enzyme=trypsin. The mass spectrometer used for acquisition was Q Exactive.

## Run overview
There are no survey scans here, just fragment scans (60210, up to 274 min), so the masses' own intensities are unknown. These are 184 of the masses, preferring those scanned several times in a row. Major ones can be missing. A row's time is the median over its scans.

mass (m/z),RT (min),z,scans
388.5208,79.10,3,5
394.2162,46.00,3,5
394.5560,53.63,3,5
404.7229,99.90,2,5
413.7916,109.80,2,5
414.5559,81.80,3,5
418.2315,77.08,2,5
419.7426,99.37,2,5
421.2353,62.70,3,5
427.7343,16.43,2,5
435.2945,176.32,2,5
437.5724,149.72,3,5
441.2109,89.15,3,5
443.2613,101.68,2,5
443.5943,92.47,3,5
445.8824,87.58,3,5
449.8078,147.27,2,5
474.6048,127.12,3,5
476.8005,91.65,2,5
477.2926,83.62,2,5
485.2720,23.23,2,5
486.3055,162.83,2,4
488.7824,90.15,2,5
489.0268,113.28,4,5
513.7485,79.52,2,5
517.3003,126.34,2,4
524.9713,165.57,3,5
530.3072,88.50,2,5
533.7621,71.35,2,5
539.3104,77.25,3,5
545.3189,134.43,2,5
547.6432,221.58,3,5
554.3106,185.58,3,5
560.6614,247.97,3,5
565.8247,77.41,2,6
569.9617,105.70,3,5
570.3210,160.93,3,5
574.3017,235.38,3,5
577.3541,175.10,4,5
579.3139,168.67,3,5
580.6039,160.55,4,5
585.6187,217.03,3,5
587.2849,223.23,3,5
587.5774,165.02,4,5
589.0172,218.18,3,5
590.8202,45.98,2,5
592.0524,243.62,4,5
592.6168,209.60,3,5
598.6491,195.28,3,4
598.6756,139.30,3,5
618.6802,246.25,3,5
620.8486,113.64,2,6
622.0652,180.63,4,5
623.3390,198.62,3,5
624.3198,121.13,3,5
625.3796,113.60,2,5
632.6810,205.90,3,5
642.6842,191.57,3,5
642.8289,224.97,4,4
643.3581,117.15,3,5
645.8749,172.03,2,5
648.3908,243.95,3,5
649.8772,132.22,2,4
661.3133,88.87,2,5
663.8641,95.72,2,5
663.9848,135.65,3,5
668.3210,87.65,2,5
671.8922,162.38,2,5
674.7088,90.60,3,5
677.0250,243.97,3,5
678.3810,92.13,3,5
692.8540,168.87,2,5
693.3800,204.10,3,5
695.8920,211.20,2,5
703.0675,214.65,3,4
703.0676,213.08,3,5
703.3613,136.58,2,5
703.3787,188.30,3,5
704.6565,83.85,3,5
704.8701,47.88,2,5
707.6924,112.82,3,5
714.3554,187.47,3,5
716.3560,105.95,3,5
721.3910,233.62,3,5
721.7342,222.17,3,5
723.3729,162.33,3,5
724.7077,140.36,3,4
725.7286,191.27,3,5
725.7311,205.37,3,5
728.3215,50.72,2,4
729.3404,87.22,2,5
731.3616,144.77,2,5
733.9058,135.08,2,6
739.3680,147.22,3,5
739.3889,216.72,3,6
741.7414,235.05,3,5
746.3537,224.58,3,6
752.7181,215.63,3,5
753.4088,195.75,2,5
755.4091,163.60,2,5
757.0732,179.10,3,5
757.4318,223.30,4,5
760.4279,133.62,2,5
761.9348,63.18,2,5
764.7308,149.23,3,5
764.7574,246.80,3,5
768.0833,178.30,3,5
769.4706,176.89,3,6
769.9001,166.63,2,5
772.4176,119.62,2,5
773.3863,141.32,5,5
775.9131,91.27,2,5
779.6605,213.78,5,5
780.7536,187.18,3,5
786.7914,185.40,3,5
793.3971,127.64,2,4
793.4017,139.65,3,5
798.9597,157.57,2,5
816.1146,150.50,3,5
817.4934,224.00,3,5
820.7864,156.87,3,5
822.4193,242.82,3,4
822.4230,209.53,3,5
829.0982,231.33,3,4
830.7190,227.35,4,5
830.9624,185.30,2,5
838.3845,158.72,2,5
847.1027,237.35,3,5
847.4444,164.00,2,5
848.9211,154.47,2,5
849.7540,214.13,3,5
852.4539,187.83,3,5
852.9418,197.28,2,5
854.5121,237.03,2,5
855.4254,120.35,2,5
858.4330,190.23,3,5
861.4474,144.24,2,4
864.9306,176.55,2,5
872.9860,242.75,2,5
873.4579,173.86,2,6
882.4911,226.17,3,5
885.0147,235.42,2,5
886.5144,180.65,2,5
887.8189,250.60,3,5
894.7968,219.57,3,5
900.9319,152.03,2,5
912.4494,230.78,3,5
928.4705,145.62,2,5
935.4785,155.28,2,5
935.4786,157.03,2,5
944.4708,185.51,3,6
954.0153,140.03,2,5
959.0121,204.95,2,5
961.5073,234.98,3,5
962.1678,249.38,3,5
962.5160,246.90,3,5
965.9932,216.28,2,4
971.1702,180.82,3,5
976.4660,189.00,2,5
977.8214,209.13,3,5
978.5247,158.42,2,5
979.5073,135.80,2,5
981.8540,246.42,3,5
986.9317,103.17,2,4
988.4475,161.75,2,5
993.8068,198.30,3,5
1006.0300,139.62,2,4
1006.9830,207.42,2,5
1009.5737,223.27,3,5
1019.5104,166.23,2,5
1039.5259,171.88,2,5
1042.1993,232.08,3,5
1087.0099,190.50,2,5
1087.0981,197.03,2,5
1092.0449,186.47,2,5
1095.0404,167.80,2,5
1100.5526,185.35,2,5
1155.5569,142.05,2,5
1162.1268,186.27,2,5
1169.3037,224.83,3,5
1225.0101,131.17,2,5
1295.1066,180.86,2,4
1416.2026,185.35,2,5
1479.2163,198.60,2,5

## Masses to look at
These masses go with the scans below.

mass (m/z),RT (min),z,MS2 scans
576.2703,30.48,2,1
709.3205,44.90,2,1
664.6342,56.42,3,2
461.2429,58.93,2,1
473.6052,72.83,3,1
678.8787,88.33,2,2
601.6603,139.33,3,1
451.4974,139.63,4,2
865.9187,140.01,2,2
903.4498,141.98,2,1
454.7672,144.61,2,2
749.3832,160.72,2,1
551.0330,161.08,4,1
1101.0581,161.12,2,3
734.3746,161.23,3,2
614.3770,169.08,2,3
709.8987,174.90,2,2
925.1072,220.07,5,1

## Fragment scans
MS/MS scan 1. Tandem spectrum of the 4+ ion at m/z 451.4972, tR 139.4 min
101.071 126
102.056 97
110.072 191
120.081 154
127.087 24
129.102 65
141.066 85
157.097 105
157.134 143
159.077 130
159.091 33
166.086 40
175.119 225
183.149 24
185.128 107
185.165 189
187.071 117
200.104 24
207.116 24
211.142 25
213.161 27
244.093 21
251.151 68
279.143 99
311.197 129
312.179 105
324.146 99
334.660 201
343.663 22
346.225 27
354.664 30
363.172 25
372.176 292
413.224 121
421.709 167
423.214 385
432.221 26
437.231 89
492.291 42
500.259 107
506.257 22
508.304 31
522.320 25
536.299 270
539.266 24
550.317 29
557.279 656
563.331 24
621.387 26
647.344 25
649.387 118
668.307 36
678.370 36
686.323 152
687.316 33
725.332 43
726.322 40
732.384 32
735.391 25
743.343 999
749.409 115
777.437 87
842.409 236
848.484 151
Leading candidate: VWHLIQALVGEGSTHR
Est. probability: 99%
Peaks accounted for:
m/z 101.071: Q immonium
m/z 102.056: E immonium
m/z 110.072: H immonium
m/z 129.102: internal-VG-CO
m/z 157.097: internal-VG
m/z 157.134: internal-AL-CO
m/z 159.077: internal-GE-CO
m/z 159.091: W immonium
m/z 175.119: y1
m/z 185.128: internal-AL
m/z 185.165: internal-LV-CO
m/z 187.071: internal-GE
m/z 200.104: internal-QA
m/z 207.116: y3 2+
m/z 213.161: internal-LV
m/z 244.093: internal-GEG
m/z 251.151: internal-HL
m/z 279.143: y5 2+
m/z 312.179: y2
m/z 324.146: internal-WH
m/z 334.660: y6-H2O 2+
m/z 343.663: y6 2+
m/z 363.172: y7-H2O 2+
m/z 372.176: y7 2+
m/z 413.224: y3
m/z 421.709: y8 2+
m/z 423.214: b3
m/z 437.231: internal-WHL
m/z 492.291: internal-HLIQ
m/z 500.259: y4
m/z 508.304: a4
m/z 536.299: b4
m/z 539.266: y5-H2O
m/z 550.317: b10-H2O 2+
m/z 557.279: y5
m/z 621.387: a5
m/z 649.387: b5
m/z 668.307: y6-H2O
m/z 686.323: y6
m/z 725.332: y7-H2O
m/z 726.322: y7-NH3
m/z 743.343: y7
m/z 777.437: b6
m/z 842.409: y8
m/z 848.484: b7

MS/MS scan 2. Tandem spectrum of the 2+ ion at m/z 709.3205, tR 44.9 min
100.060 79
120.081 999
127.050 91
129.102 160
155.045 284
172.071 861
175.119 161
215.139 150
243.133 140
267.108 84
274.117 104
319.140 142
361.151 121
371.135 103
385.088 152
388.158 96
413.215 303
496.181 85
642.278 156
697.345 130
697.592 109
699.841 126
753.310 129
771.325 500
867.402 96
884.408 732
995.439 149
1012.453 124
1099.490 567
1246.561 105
Leading candidate: GNFSQLENDHEK
Est. probability: 99%
Peaks accounted for:
m/z 120.081: F immonium
m/z 129.102: y1-H2O
m/z 155.045: b2-NH3
m/z 172.071: b2
m/z 215.139: internal-LE-CO
m/z 243.133: internal-LE
m/z 267.108: internal-HE
m/z 319.140: b3
m/z 388.158: b4-H2O
m/z 413.215: y3
m/z 496.181: internal-ENDH
m/z 642.278: y5
m/z 753.310: y6-H2O
m/z 771.325: y6
m/z 867.402: y7-NH3
m/z 884.408: y7
m/z 995.439: y8-NH3
m/z 1012.453: y8
m/z 1099.490: y9
m/z 1246.561: y10

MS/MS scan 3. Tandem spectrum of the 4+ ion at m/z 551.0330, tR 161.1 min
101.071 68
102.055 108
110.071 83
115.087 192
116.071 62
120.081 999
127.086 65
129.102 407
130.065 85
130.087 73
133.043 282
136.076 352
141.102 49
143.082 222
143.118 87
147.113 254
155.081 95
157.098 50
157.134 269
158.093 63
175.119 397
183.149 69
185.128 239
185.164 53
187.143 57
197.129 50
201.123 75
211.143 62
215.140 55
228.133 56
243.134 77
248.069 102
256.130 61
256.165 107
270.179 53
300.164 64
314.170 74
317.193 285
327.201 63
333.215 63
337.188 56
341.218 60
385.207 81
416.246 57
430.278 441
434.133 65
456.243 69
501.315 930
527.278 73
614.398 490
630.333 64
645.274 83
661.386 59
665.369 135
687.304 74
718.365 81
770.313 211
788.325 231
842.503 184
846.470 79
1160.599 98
Leading candidate: AALEAAC[Carbamidomethyl]PGTVSC[Carbamidomethyl]ADILALAAR
Est. probability: 99%
Peaks accounted for:
m/z 102.055: E immonium
m/z 115.087: a2
m/z 127.086: internal-PG-CO
m/z 133.043: C(cam) immonium
m/z 143.082: b2
m/z 155.081: internal-PG
m/z 157.134: internal-AL-CO
m/z 158.093: y1-NH3
m/z 175.119: y1
m/z 185.128: internal-AL
m/z 201.123: internal-TV
m/z 215.140: internal-LE-CO
m/z 243.134: internal-LE
m/z 248.069: internal-SC[Carbamidomethyl]
m/z 256.130: internal-PGT
m/z 256.165: b3
m/z 300.164: y3-NH3
m/z 314.170: internal-ALE
m/z 317.193: y3
m/z 327.201: internal-ALAA
m/z 385.207: b4
m/z 430.278: y4
m/z 434.133: internal-SC[Carbamidomethyl]AD
m/z 456.243: b5
m/z 501.315: y5
m/z 527.278: b6
m/z 614.398: y6
m/z 630.333: y12 2+
m/z 687.304: b7
m/z 842.503: y8
m/z 1160.599: y11

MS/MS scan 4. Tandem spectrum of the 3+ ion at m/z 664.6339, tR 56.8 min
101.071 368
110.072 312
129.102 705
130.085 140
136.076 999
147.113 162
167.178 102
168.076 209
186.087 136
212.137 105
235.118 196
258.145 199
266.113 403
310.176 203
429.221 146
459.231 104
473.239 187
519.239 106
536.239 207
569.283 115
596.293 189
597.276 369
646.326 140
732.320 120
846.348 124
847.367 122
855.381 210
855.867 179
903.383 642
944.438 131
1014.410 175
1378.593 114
Leading candidate: unknown

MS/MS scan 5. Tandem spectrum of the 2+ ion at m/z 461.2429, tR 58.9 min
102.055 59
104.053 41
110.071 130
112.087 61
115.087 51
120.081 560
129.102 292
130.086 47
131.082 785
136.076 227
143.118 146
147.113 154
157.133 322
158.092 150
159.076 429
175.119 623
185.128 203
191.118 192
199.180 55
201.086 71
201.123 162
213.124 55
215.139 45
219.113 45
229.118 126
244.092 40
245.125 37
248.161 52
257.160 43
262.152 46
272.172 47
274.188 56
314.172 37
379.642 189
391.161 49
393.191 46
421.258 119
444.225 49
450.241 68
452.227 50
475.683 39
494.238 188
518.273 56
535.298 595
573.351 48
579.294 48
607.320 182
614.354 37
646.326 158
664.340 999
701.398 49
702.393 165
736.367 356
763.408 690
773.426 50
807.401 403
Leading candidate: SAVENFVR
Est. probability: 99%
Peaks accounted for:
m/z 102.055: E immonium
m/z 112.087: R-NH3 immonium
m/z 120.081: F immonium
m/z 131.082: a2
m/z 158.092: y1-NH3
m/z 159.076: b2
m/z 175.119: y1
m/z 201.123: internal-VE-CO
m/z 229.118: internal-VE
m/z 244.092: internal-EN
m/z 257.160: y2-NH3
m/z 274.188: y2
m/z 391.161: internal-ENF
m/z 421.258: y3
m/z 518.273: y4-NH3
m/z 535.298: y4
m/z 646.326: y5-H2O
m/z 664.340: y5
m/z 763.408: y6

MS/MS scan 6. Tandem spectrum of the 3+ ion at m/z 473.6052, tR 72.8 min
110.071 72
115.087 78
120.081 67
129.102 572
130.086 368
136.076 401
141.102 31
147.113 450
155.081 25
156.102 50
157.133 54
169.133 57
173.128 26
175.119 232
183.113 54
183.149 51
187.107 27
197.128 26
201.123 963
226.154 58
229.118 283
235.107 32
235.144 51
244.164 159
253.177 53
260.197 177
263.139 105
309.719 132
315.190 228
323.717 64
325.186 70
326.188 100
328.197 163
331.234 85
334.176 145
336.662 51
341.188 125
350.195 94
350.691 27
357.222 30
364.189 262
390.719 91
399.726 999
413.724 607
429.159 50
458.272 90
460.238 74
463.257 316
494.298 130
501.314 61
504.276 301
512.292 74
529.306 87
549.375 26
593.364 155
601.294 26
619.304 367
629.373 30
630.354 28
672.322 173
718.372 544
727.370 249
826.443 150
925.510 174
Leading candidate: LPKPLPVPDSEPK with an M+2 precursor
Est. probability: 80%
Alternative assignments: none of these, probability 20%
Peaks accounted for:
m/z 129.102: y1-H2O
m/z 130.086: y1-NH3
m/z 147.113: y1
m/z 183.149: a2
m/z 187.107: y3 2+
m/z 226.154: y2-H2O
m/z 244.164: y2
m/z 323.717: b6 2+
m/z 336.662: y6 2+
m/z 460.238: y4
m/z 549.375: b5
m/z 672.322: y6

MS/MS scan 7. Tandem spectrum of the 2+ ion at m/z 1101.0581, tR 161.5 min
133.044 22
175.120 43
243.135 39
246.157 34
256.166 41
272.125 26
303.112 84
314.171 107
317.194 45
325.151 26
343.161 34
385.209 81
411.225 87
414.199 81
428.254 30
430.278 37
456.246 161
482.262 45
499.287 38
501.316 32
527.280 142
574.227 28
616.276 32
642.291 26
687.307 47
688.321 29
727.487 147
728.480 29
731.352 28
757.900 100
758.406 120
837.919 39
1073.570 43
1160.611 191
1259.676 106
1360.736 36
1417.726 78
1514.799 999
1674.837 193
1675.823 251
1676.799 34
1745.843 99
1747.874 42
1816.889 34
Same neutral mass as scan 3, in a different charge state and at about the same time. Recurring here: that scan's b5, b6, b7, y1, y3, y4, y5 and y11.
Leading candidate: AALEAAC[Carbamidomethyl]PGTVSC[Carbamidomethyl]ADILALAAR
Est. probability: 99%
Peaks accounted for:
m/z 133.044: C(cam) immonium
m/z 175.120: y1
m/z 243.135: internal-LE
m/z 246.157: y2
m/z 256.166: b3
m/z 272.125: internal-EAA
m/z 303.112: internal-AAC[Carbamidomethyl]
m/z 314.171: internal-ALE
m/z 317.194: y3
m/z 385.209: b4
m/z 428.254: a5
m/z 430.278: y4
m/z 456.246: b5
m/z 499.287: a6
m/z 501.316: y5
m/z 527.280: b6
m/z 687.307: b7
m/z 727.487: y7
m/z 757.900: y15 2+
m/z 758.406: y15 2+ M+1
m/z 837.919: y16 2+
m/z 1073.570: y10
m/z 1160.611: y11
m/z 1259.676: y12
m/z 1360.736: y13
m/z 1417.726: y14
m/z 1514.799: y15
m/z 1674.837: y16
m/z 1745.843: y17
m/z 1816.889: y18

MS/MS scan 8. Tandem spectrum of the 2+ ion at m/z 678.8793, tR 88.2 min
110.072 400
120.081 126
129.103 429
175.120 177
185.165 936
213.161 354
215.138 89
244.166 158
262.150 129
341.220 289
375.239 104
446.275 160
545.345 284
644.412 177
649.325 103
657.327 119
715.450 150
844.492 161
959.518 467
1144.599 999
Leading candidate: no peptide assigned

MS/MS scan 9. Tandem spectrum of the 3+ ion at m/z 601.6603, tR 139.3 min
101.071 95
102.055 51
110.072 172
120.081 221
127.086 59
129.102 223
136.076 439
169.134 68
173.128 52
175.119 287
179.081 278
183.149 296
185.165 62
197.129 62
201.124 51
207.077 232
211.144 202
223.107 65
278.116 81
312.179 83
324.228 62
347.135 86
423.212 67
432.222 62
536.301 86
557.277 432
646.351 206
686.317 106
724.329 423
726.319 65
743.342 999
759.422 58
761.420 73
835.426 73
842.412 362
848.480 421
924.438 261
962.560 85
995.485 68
Same neutral mass as scan 1, at another charge and at about the same time. Shared peaks include scan 1's b4, b7, y1, y2, y5, y6, y7 and y8.
Leading candidate: VWHLIQALVGEGSTHR
Est. probability: 99%
Peaks accounted for:
m/z 101.071: Q immonium
m/z 102.055: E immonium
m/z 110.072: H immonium
m/z 175.119: y1
m/z 312.179: y2
m/z 423.212: b3
m/z 536.301: b4
m/z 557.277: y5
m/z 686.317: y6
m/z 726.319: y7-NH3
m/z 743.342: y7
m/z 759.422: y14 2+
m/z 842.412: y8
m/z 848.480: b7

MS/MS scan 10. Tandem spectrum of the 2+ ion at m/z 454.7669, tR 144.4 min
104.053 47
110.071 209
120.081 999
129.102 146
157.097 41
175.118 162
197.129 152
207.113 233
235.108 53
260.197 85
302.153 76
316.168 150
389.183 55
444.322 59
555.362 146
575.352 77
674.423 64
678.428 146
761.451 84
Leading candidate: FSVMAILK
Est. probability: 99%
Peaks accounted for:
m/z 104.053: M immonium
m/z 120.081: F immonium
m/z 129.102: y1-H2O
m/z 207.113: a2
m/z 235.108: b2
m/z 260.197: y2
m/z 302.153: internal-VMA
m/z 316.168: b3-H2O
m/z 389.183: internal-SVMA
m/z 444.322: y4
m/z 575.352: y5
m/z 674.423: y6
m/z 761.451: y7

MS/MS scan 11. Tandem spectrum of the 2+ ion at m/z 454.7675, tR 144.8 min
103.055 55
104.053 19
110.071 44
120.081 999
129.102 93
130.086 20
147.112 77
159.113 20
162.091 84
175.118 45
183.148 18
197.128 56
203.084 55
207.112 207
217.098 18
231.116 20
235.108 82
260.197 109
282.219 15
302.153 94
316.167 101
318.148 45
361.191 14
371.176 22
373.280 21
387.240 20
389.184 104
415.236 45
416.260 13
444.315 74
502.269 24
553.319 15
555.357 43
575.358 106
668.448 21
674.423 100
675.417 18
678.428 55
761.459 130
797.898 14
Same precursor as scan 10 and at about the same time. Recurring here: scan 10's b2, y2, y4, y5, y6 and y7.
Leading candidate: FSVMAILK
Est. probability: 99%
Peaks accounted for:
m/z 104.053: M immonium
m/z 120.081: F immonium
m/z 129.102: y1-H2O
m/z 130.086: y1-NH3
m/z 147.112: y1
m/z 203.084: internal-MA
m/z 207.112: a2
m/z 217.098: b2-H2O
m/z 231.116: internal-VM
m/z 235.108: b2
m/z 260.197: y2
m/z 302.153: internal-VMA
m/z 316.167: b3-H2O
m/z 318.148: internal-SVM
m/z 373.280: y3
m/z 389.184: internal-SVMA
m/z 415.236: internal-VMAI
m/z 444.315: y4
m/z 575.358: y5
m/z 674.423: y6
m/z 761.459: y7

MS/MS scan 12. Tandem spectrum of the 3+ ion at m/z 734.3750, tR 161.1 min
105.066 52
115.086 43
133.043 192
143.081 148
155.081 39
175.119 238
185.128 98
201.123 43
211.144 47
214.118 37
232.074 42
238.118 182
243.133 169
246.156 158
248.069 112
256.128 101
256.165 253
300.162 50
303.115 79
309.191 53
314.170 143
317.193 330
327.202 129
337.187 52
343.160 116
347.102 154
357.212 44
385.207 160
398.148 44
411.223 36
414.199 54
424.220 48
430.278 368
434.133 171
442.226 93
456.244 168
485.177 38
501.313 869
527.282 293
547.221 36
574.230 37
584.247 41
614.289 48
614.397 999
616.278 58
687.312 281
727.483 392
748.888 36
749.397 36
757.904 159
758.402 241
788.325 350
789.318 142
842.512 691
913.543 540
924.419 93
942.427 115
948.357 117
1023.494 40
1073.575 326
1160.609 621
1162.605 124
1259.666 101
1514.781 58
The same neutral mass as scan 3, at another charge and at about the same time. Shared peaks include that scan's b7, y1, y3, y4, y5, y6, y8 and y11.
Leading candidate: AALEAAC[Carbamidomethyl]PGTVSC[Carbamidomethyl]ADILALAAR
Est. probability: 99%
Peaks accounted for:
m/z 115.086: a2
m/z 133.043: C(cam) immonium
m/z 143.081: b2
m/z 155.081: internal-PG
m/z 175.119: y1
m/z 185.128: internal-AL
m/z 201.123: internal-TV
m/z 232.074: internal-AC[Carbamidomethyl]
m/z 238.118: internal-PGT-H2O
m/z 243.133: internal-LE
m/z 246.156: y2
m/z 248.069: internal-SC[Carbamidomethyl]
m/z 256.128: internal-PGT
m/z 256.165: b3
m/z 314.170: internal-ALE
m/z 317.193: y3
m/z 327.202: internal-ALAA
m/z 347.102: internal-C[Carbamidomethyl]AD
m/z 357.212: a4
m/z 385.207: b4
m/z 430.278: y4
m/z 434.133: internal-SC[Carbamidomethyl]AD
m/z 442.226: internal-PGTVS
m/z 456.244: b5
m/z 501.313: y5
m/z 527.282: b6
m/z 614.397: y6
m/z 687.312: b7
m/z 727.483: y7
m/z 757.904: y15 2+
m/z 758.402: y15 2+ M+1
m/z 842.512: y8
m/z 913.543: y9
m/z 924.419: b10-H2O
m/z 942.427: b10
m/z 1023.494: b11-H2O
m/z 1073.575: y10
m/z 1160.609: y11
m/z 1259.666: y12

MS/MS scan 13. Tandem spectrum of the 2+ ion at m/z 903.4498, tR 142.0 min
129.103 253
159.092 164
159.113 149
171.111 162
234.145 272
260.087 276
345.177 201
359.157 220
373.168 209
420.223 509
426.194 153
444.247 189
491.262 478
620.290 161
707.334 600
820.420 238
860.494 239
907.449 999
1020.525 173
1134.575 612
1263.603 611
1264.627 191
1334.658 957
Leading candidate: VSDGLAENLSLSEAWSK
Est. probability: 99%
Peaks accounted for:
m/z 129.103: y1-H2O
m/z 159.092: W immonium
m/z 159.113: a2
m/z 171.111: internal-GL
m/z 234.145: y2
m/z 260.087: internal-SDG
m/z 359.157: b4
m/z 373.168: internal-SDGL
m/z 420.223: y3
m/z 491.262: y4
m/z 707.334: y6
m/z 820.420: y7
m/z 907.449: y8
m/z 1020.525: y9
m/z 1134.575: y10
m/z 1263.603: y11
m/z 1334.658: y12

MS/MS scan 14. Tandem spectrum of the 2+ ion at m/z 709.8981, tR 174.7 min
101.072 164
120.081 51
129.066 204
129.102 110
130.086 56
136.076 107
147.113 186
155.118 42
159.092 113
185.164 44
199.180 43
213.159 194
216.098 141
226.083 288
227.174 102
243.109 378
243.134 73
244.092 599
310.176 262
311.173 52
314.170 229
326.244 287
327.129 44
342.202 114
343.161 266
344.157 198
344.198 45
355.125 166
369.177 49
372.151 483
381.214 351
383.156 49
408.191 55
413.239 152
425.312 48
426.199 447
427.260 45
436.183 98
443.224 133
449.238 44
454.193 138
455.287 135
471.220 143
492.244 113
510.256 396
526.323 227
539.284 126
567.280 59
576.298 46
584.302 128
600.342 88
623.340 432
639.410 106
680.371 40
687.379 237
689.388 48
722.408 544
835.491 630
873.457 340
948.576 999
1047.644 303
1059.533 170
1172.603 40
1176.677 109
Leading candidate: GANEVLLVIEAYK
Est. probability: 99%
Peaks accounted for:
m/z 101.072: a2
m/z 129.066: b2
m/z 129.102: y1-H2O
m/z 130.086: y1-NH3
m/z 136.076: Y immonium
m/z 147.113: y1
m/z 185.164: internal-VL-CO
m/z 199.180: internal-LL-CO
m/z 213.159: internal-VL
m/z 216.098: internal-NE-CO
m/z 226.083: b3-NH3
m/z 227.174: internal-LL
m/z 243.109: b3
m/z 243.134: internal-IE
m/z 244.092: internal-NE
m/z 310.176: y2
m/z 314.170: internal-IEA
m/z 326.244: internal-VLL
m/z 342.202: internal-EVL
m/z 343.161: internal-NEV
m/z 344.157: a4
m/z 355.125: b4-NH3
m/z 372.151: b4
m/z 381.214: y3
m/z 413.239: internal-VIEA
m/z 425.312: internal-VLLV
m/z 443.224: a5
m/z 454.193: b5-NH3
m/z 455.287: internal-EVLL
m/z 471.220: b5
m/z 492.244: y4-H2O
m/z 510.256: y4
m/z 567.280: b6-NH3
m/z 584.302: b6
m/z 623.340: y5
m/z 722.408: y6
m/z 835.491: y7
m/z 948.576: y8
m/z 1047.644: y9
m/z 1176.677: y10
Probable co-eluting peptide: FTLWWSPTINR, 2+, precursor 710.87. Ions: y5 600.342, y6 687.379, y7 873.457, y8 1059.533

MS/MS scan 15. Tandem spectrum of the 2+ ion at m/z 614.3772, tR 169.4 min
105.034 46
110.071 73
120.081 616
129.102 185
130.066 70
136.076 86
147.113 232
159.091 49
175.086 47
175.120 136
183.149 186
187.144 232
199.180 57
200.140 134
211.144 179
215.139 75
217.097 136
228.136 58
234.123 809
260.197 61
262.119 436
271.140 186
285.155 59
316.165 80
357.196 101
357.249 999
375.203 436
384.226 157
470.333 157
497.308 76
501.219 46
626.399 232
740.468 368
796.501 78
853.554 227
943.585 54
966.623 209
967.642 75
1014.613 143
Leading candidate: NFLLGNVIPLK
Est. probability: 99%
Peaks accounted for:
m/z 120.081: F immonium
m/z 129.102: y1-H2O
m/z 147.113: y1
m/z 183.149: internal-IP-CO
m/z 211.144: internal-IP
m/z 234.123: a2
m/z 260.197: y2
m/z 262.119: b2
m/z 271.140: internal-GNV
m/z 285.155: internal-LGN
m/z 357.196: b3-H2O
m/z 357.249: y3
m/z 375.203: b3
m/z 384.226: internal-LGNV
m/z 470.333: y4
m/z 740.468: y7
m/z 853.554: y8

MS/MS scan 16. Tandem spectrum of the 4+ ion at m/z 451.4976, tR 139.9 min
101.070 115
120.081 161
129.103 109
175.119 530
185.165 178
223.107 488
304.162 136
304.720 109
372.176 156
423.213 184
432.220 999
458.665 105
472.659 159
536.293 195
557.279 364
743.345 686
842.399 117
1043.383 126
The same precursor as scan 1. The peaks in common include that scan's b3, b4, y1, y5, y7, y7 2+ and y8.
Leading candidate: VWHLIQALVGEGSTHR
Est. probability: 90%
Peaks accounted for:
m/z 101.070: Q immonium
m/z 175.119: y1
m/z 372.176: y7 2+
m/z 423.213: b3
m/z 536.293: b4
m/z 557.279: y5
m/z 743.345: y7
m/z 842.399: y8

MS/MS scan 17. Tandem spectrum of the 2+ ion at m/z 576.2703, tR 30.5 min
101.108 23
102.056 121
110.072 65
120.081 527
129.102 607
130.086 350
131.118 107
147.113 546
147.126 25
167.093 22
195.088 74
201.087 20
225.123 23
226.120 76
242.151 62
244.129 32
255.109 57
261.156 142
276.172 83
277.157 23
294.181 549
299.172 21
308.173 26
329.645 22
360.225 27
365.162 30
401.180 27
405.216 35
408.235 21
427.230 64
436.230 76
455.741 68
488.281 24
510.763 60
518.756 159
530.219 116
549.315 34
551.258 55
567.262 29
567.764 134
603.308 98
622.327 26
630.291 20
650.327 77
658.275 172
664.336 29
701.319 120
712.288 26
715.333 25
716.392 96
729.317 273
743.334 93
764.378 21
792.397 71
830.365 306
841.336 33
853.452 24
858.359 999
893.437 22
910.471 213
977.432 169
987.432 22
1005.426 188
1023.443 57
Leading candidate: DREEQAEFK
Est. probability: 99%
Peaks accounted for:
m/z 101.108: K immonium
m/z 102.056: E immonium
m/z 120.081: F immonium
m/z 129.102: y1-H2O
m/z 130.086: y1-NH3
m/z 147.113: y1
m/z 201.087: internal-AE
m/z 255.109: b2-NH3
m/z 276.172: y2-H2O
m/z 277.157: y2-NH3
m/z 294.181: y2
m/z 329.645: b5 2+
m/z 365.162: b6 2+
m/z 401.180: b3
m/z 405.216: y3-H2O
m/z 518.756: y8 2+
m/z 530.219: b4
m/z 567.262: precursor-H2O 2+
m/z 658.275: b5
m/z 701.319: a6
m/z 712.288: b6-NH3
m/z 729.317: b6
m/z 830.365: a7
m/z 841.336: b7-NH3
m/z 858.359: b7
m/z 977.432: a8
m/z 1005.426: b8
Probable co-eluting peptide: IQGHIDQVNK, 2+, precursor 576.31. Ions: b2 242.151, y2 261.156, b3 299.172, y3 360.225, b4 436.230, y4 488.281, b5 549.315, y5 603.308, b6 664.336, y6 716.392, b7 792.397, y7 853.452, y8 910.471

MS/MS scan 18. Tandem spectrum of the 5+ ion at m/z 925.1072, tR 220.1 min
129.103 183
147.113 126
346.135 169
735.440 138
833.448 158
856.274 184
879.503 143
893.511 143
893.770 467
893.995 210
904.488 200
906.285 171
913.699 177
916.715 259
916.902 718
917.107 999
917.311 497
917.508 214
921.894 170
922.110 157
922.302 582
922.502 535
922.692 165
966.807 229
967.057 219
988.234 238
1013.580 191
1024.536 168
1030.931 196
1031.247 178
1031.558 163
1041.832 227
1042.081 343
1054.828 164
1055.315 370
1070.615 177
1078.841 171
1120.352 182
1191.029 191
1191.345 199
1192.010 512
Leading candidate: not identified

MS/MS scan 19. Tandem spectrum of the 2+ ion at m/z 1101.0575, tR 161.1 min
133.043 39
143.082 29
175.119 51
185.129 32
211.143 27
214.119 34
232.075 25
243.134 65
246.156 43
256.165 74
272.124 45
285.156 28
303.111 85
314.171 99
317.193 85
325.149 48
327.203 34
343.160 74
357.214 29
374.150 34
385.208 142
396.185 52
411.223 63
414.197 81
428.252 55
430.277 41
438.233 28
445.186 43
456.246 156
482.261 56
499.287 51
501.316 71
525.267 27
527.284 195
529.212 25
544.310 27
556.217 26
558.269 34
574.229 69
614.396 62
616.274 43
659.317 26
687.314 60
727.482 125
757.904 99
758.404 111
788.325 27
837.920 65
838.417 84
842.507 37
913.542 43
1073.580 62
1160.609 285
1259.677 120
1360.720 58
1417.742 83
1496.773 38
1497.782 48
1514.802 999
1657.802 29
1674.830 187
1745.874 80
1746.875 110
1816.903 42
The same precursor as scan 7 and at about the same time. Recurring here: that scan's y13, y14, y15, y15 2+, y16, y16 2+, y17 and y18.
Leading candidate: AALEAAC[Carbamidomethyl]PGTVSC[Carbamidomethyl]ADILALAAR
Est. probability: 99%
Peaks accounted for:
m/z 133.043: C(cam) immonium
m/z 143.082: b2
m/z 175.119: y1
m/z 185.129: internal-AL
m/z 232.075: internal-AC[Carbamidomethyl]
m/z 243.134: internal-LE
m/z 246.156: y2
m/z 256.165: b3
m/z 272.124: internal-EAA
m/z 303.111: internal-AAC[Carbamidomethyl]
m/z 314.171: internal-ALE
m/z 317.193: y3
m/z 327.203: internal-ALAA
m/z 357.214: a4
m/z 385.208: b4
m/z 428.252: a5
m/z 430.277: y4
m/z 438.233: b5-H2O
m/z 456.246: b5
m/z 499.287: a6
m/z 501.316: y5
m/z 527.284: b6
m/z 614.396: y6
m/z 659.317: a7
m/z 687.314: b7
m/z 727.482: y7
m/z 757.904: y15 2+
m/z 758.404: y15 2+ M+1
m/z 837.920: y16 2+
m/z 838.417: y16 2+ M+1
m/z 842.507: y8
m/z 913.542: y9
m/z 1073.580: y10
m/z 1160.609: y11
m/z 1259.677: y12
m/z 1360.720: y13
m/z 1417.742: y14
m/z 1497.782: y15-NH3
m/z 1514.802: y15
m/z 1657.802: y16-NH3
m/z 1674.830: y16
m/z 1745.874: y17
m/z 1746.875: y17 M+1
m/z 1816.903: y18

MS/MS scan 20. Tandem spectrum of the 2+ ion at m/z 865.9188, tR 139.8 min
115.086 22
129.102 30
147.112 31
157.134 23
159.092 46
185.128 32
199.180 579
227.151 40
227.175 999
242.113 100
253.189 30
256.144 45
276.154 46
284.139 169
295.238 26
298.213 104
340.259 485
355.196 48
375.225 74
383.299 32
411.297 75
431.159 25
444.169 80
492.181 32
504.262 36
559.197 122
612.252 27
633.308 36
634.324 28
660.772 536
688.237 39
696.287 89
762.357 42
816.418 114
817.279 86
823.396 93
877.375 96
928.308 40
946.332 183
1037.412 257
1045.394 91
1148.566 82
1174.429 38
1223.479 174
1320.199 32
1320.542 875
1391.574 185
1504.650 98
Leading candidate: LILAPWC[Carbamidomethyl]DEEEVEK
Est. probability: 99%
Peaks accounted for:
m/z 129.102: y1-H2O
m/z 147.112: y1
m/z 157.134: internal-LA-CO
m/z 159.092: W immonium
m/z 185.128: internal-LA
m/z 199.180: a2
m/z 227.175: b2
m/z 256.144: internal-PW-CO
m/z 276.154: y2
m/z 284.139: internal-PW
m/z 298.213: internal-ILA
m/z 340.259: b3
m/z 375.225: y3
m/z 383.299: a4
m/z 411.297: b4
m/z 444.169: internal-PWC[Carbamidomethyl]
m/z 504.262: y4
m/z 559.197: internal-PWC[Carbamidomethyl]D
m/z 612.252: y9 2+
m/z 633.308: y5
m/z 660.772: y10 2+
m/z 688.237: internal-PWC[Carbamidomethyl]DE
m/z 696.287: y11 2+
m/z 762.357: y6
m/z 817.279: internal-PWC[Carbamidomethyl]DEE
m/z 877.375: y7
m/z 1037.412: y8
m/z 1223.479: y9
m/z 1320.542: y10
m/z 1391.574: y11
m/z 1504.650: y12

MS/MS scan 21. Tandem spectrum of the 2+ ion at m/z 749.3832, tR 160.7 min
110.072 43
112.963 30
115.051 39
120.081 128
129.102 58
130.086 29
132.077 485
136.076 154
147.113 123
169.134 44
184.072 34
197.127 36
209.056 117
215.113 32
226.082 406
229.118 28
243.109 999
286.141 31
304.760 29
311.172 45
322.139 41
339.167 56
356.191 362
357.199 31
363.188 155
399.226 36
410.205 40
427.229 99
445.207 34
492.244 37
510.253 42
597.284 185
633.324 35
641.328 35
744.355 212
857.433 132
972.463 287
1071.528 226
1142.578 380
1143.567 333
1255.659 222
Leading candidate: unknown

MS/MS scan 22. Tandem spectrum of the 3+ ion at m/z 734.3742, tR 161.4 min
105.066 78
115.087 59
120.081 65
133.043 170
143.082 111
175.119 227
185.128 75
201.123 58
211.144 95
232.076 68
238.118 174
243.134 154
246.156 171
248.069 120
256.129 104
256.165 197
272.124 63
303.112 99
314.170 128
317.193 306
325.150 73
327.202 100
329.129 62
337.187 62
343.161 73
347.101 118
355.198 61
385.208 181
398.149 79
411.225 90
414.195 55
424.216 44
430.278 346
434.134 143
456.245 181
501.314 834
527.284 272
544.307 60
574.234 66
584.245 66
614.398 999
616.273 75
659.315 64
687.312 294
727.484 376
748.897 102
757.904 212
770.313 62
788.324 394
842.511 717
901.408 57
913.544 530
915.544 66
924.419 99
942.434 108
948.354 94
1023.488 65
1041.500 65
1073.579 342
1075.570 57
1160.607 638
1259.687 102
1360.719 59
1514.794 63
The same neutral mass as scan 19, in a different charge state and at about the same time. Recurring here: scan 19's y8, y9, y10, y11, y12, y13, y15 and y15 2+.
Leading candidate: AALEAAC[Carbamidomethyl]PGTVSC[Carbamidomethyl]ADILALAAR
Est. probability: 99%
Peaks accounted for:
m/z 115.087: a2
m/z 133.043: C(cam) immonium
m/z 143.082: b2
m/z 175.119: y1
m/z 185.128: internal-AL
m/z 201.123: internal-TV
m/z 232.076: internal-AC[Carbamidomethyl]
m/z 238.118: internal-PGT-H2O
m/z 243.134: internal-LE
m/z 246.156: y2
m/z 248.069: internal-SC[Carbamidomethyl]
m/z 256.129: internal-PGT
m/z 256.165: b3
m/z 272.124: internal-EAA
m/z 303.112: internal-AAC[Carbamidomethyl]
m/z 314.170: internal-ALE
m/z 317.193: y3
m/z 327.202: internal-ALAA
m/z 329.129: internal-AC[Carbamidomethyl]P
m/z 347.101: internal-C[Carbamidomethyl]AD
m/z 355.198: internal-PGTV
m/z 385.208: b4
m/z 430.278: y4
m/z 434.134: internal-SC[Carbamidomethyl]AD
m/z 456.245: b5
m/z 501.314: y5
m/z 527.284: b6
m/z 614.398: y6
m/z 659.315: a7
m/z 687.312: b7
m/z 727.484: y7
m/z 748.897: y15-H2O 2+
m/z 757.904: y15 2+
m/z 842.511: y8
m/z 913.544: y9
m/z 924.419: b10-H2O
m/z 942.434: b10
m/z 1023.488: b11-H2O
m/z 1041.500: b11
m/z 1073.579: y10
m/z 1160.607: y11
m/z 1259.687: y12
m/z 1360.719: y13
m/z 1514.794: y15

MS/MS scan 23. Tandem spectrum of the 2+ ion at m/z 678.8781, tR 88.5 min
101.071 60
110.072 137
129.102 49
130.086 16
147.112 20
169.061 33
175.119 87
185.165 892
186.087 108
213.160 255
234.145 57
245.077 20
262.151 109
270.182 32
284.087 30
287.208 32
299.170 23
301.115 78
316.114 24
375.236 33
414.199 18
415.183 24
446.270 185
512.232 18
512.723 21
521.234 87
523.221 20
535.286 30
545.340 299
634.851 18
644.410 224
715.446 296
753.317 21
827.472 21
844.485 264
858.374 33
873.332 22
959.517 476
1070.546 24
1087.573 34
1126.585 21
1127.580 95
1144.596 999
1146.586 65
Leading candidate: no reliable match

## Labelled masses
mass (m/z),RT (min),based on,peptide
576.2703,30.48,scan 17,DREEQAEFK
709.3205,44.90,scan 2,GNFSQLENDHEK
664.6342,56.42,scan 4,unlabelled
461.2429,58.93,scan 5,SAVENFVR
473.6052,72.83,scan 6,LPKPLPVPDSEPK with an M+2 precursor (uncertain)
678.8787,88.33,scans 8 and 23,unlabelled
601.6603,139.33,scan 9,VWHLIQALVGEGSTHR
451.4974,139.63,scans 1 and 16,VWHLIQALVGEGSTHR
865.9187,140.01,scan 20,LILAPWC[Carbamidomethyl]DEEEVEK
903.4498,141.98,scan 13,VSDGLAENLSLSEAWSK
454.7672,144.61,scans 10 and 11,FSVMAILK
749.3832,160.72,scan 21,unlabelled
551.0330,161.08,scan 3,AALEAAC[Carbamidomethyl]PGTVSC[Carbamidomethyl]ADILALAAR
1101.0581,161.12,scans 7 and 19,AALEAAC[Carbamidomethyl]PGTVSC[Carbamidomethyl]ADILALAAR
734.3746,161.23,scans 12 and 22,AALEAAC[Carbamidomethyl]PGTVSC[Carbamidomethyl]ADILALAAR
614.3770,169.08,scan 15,NFLLGNVIPLK
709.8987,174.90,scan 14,GANEVLLVIEAYK
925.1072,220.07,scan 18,unlabelled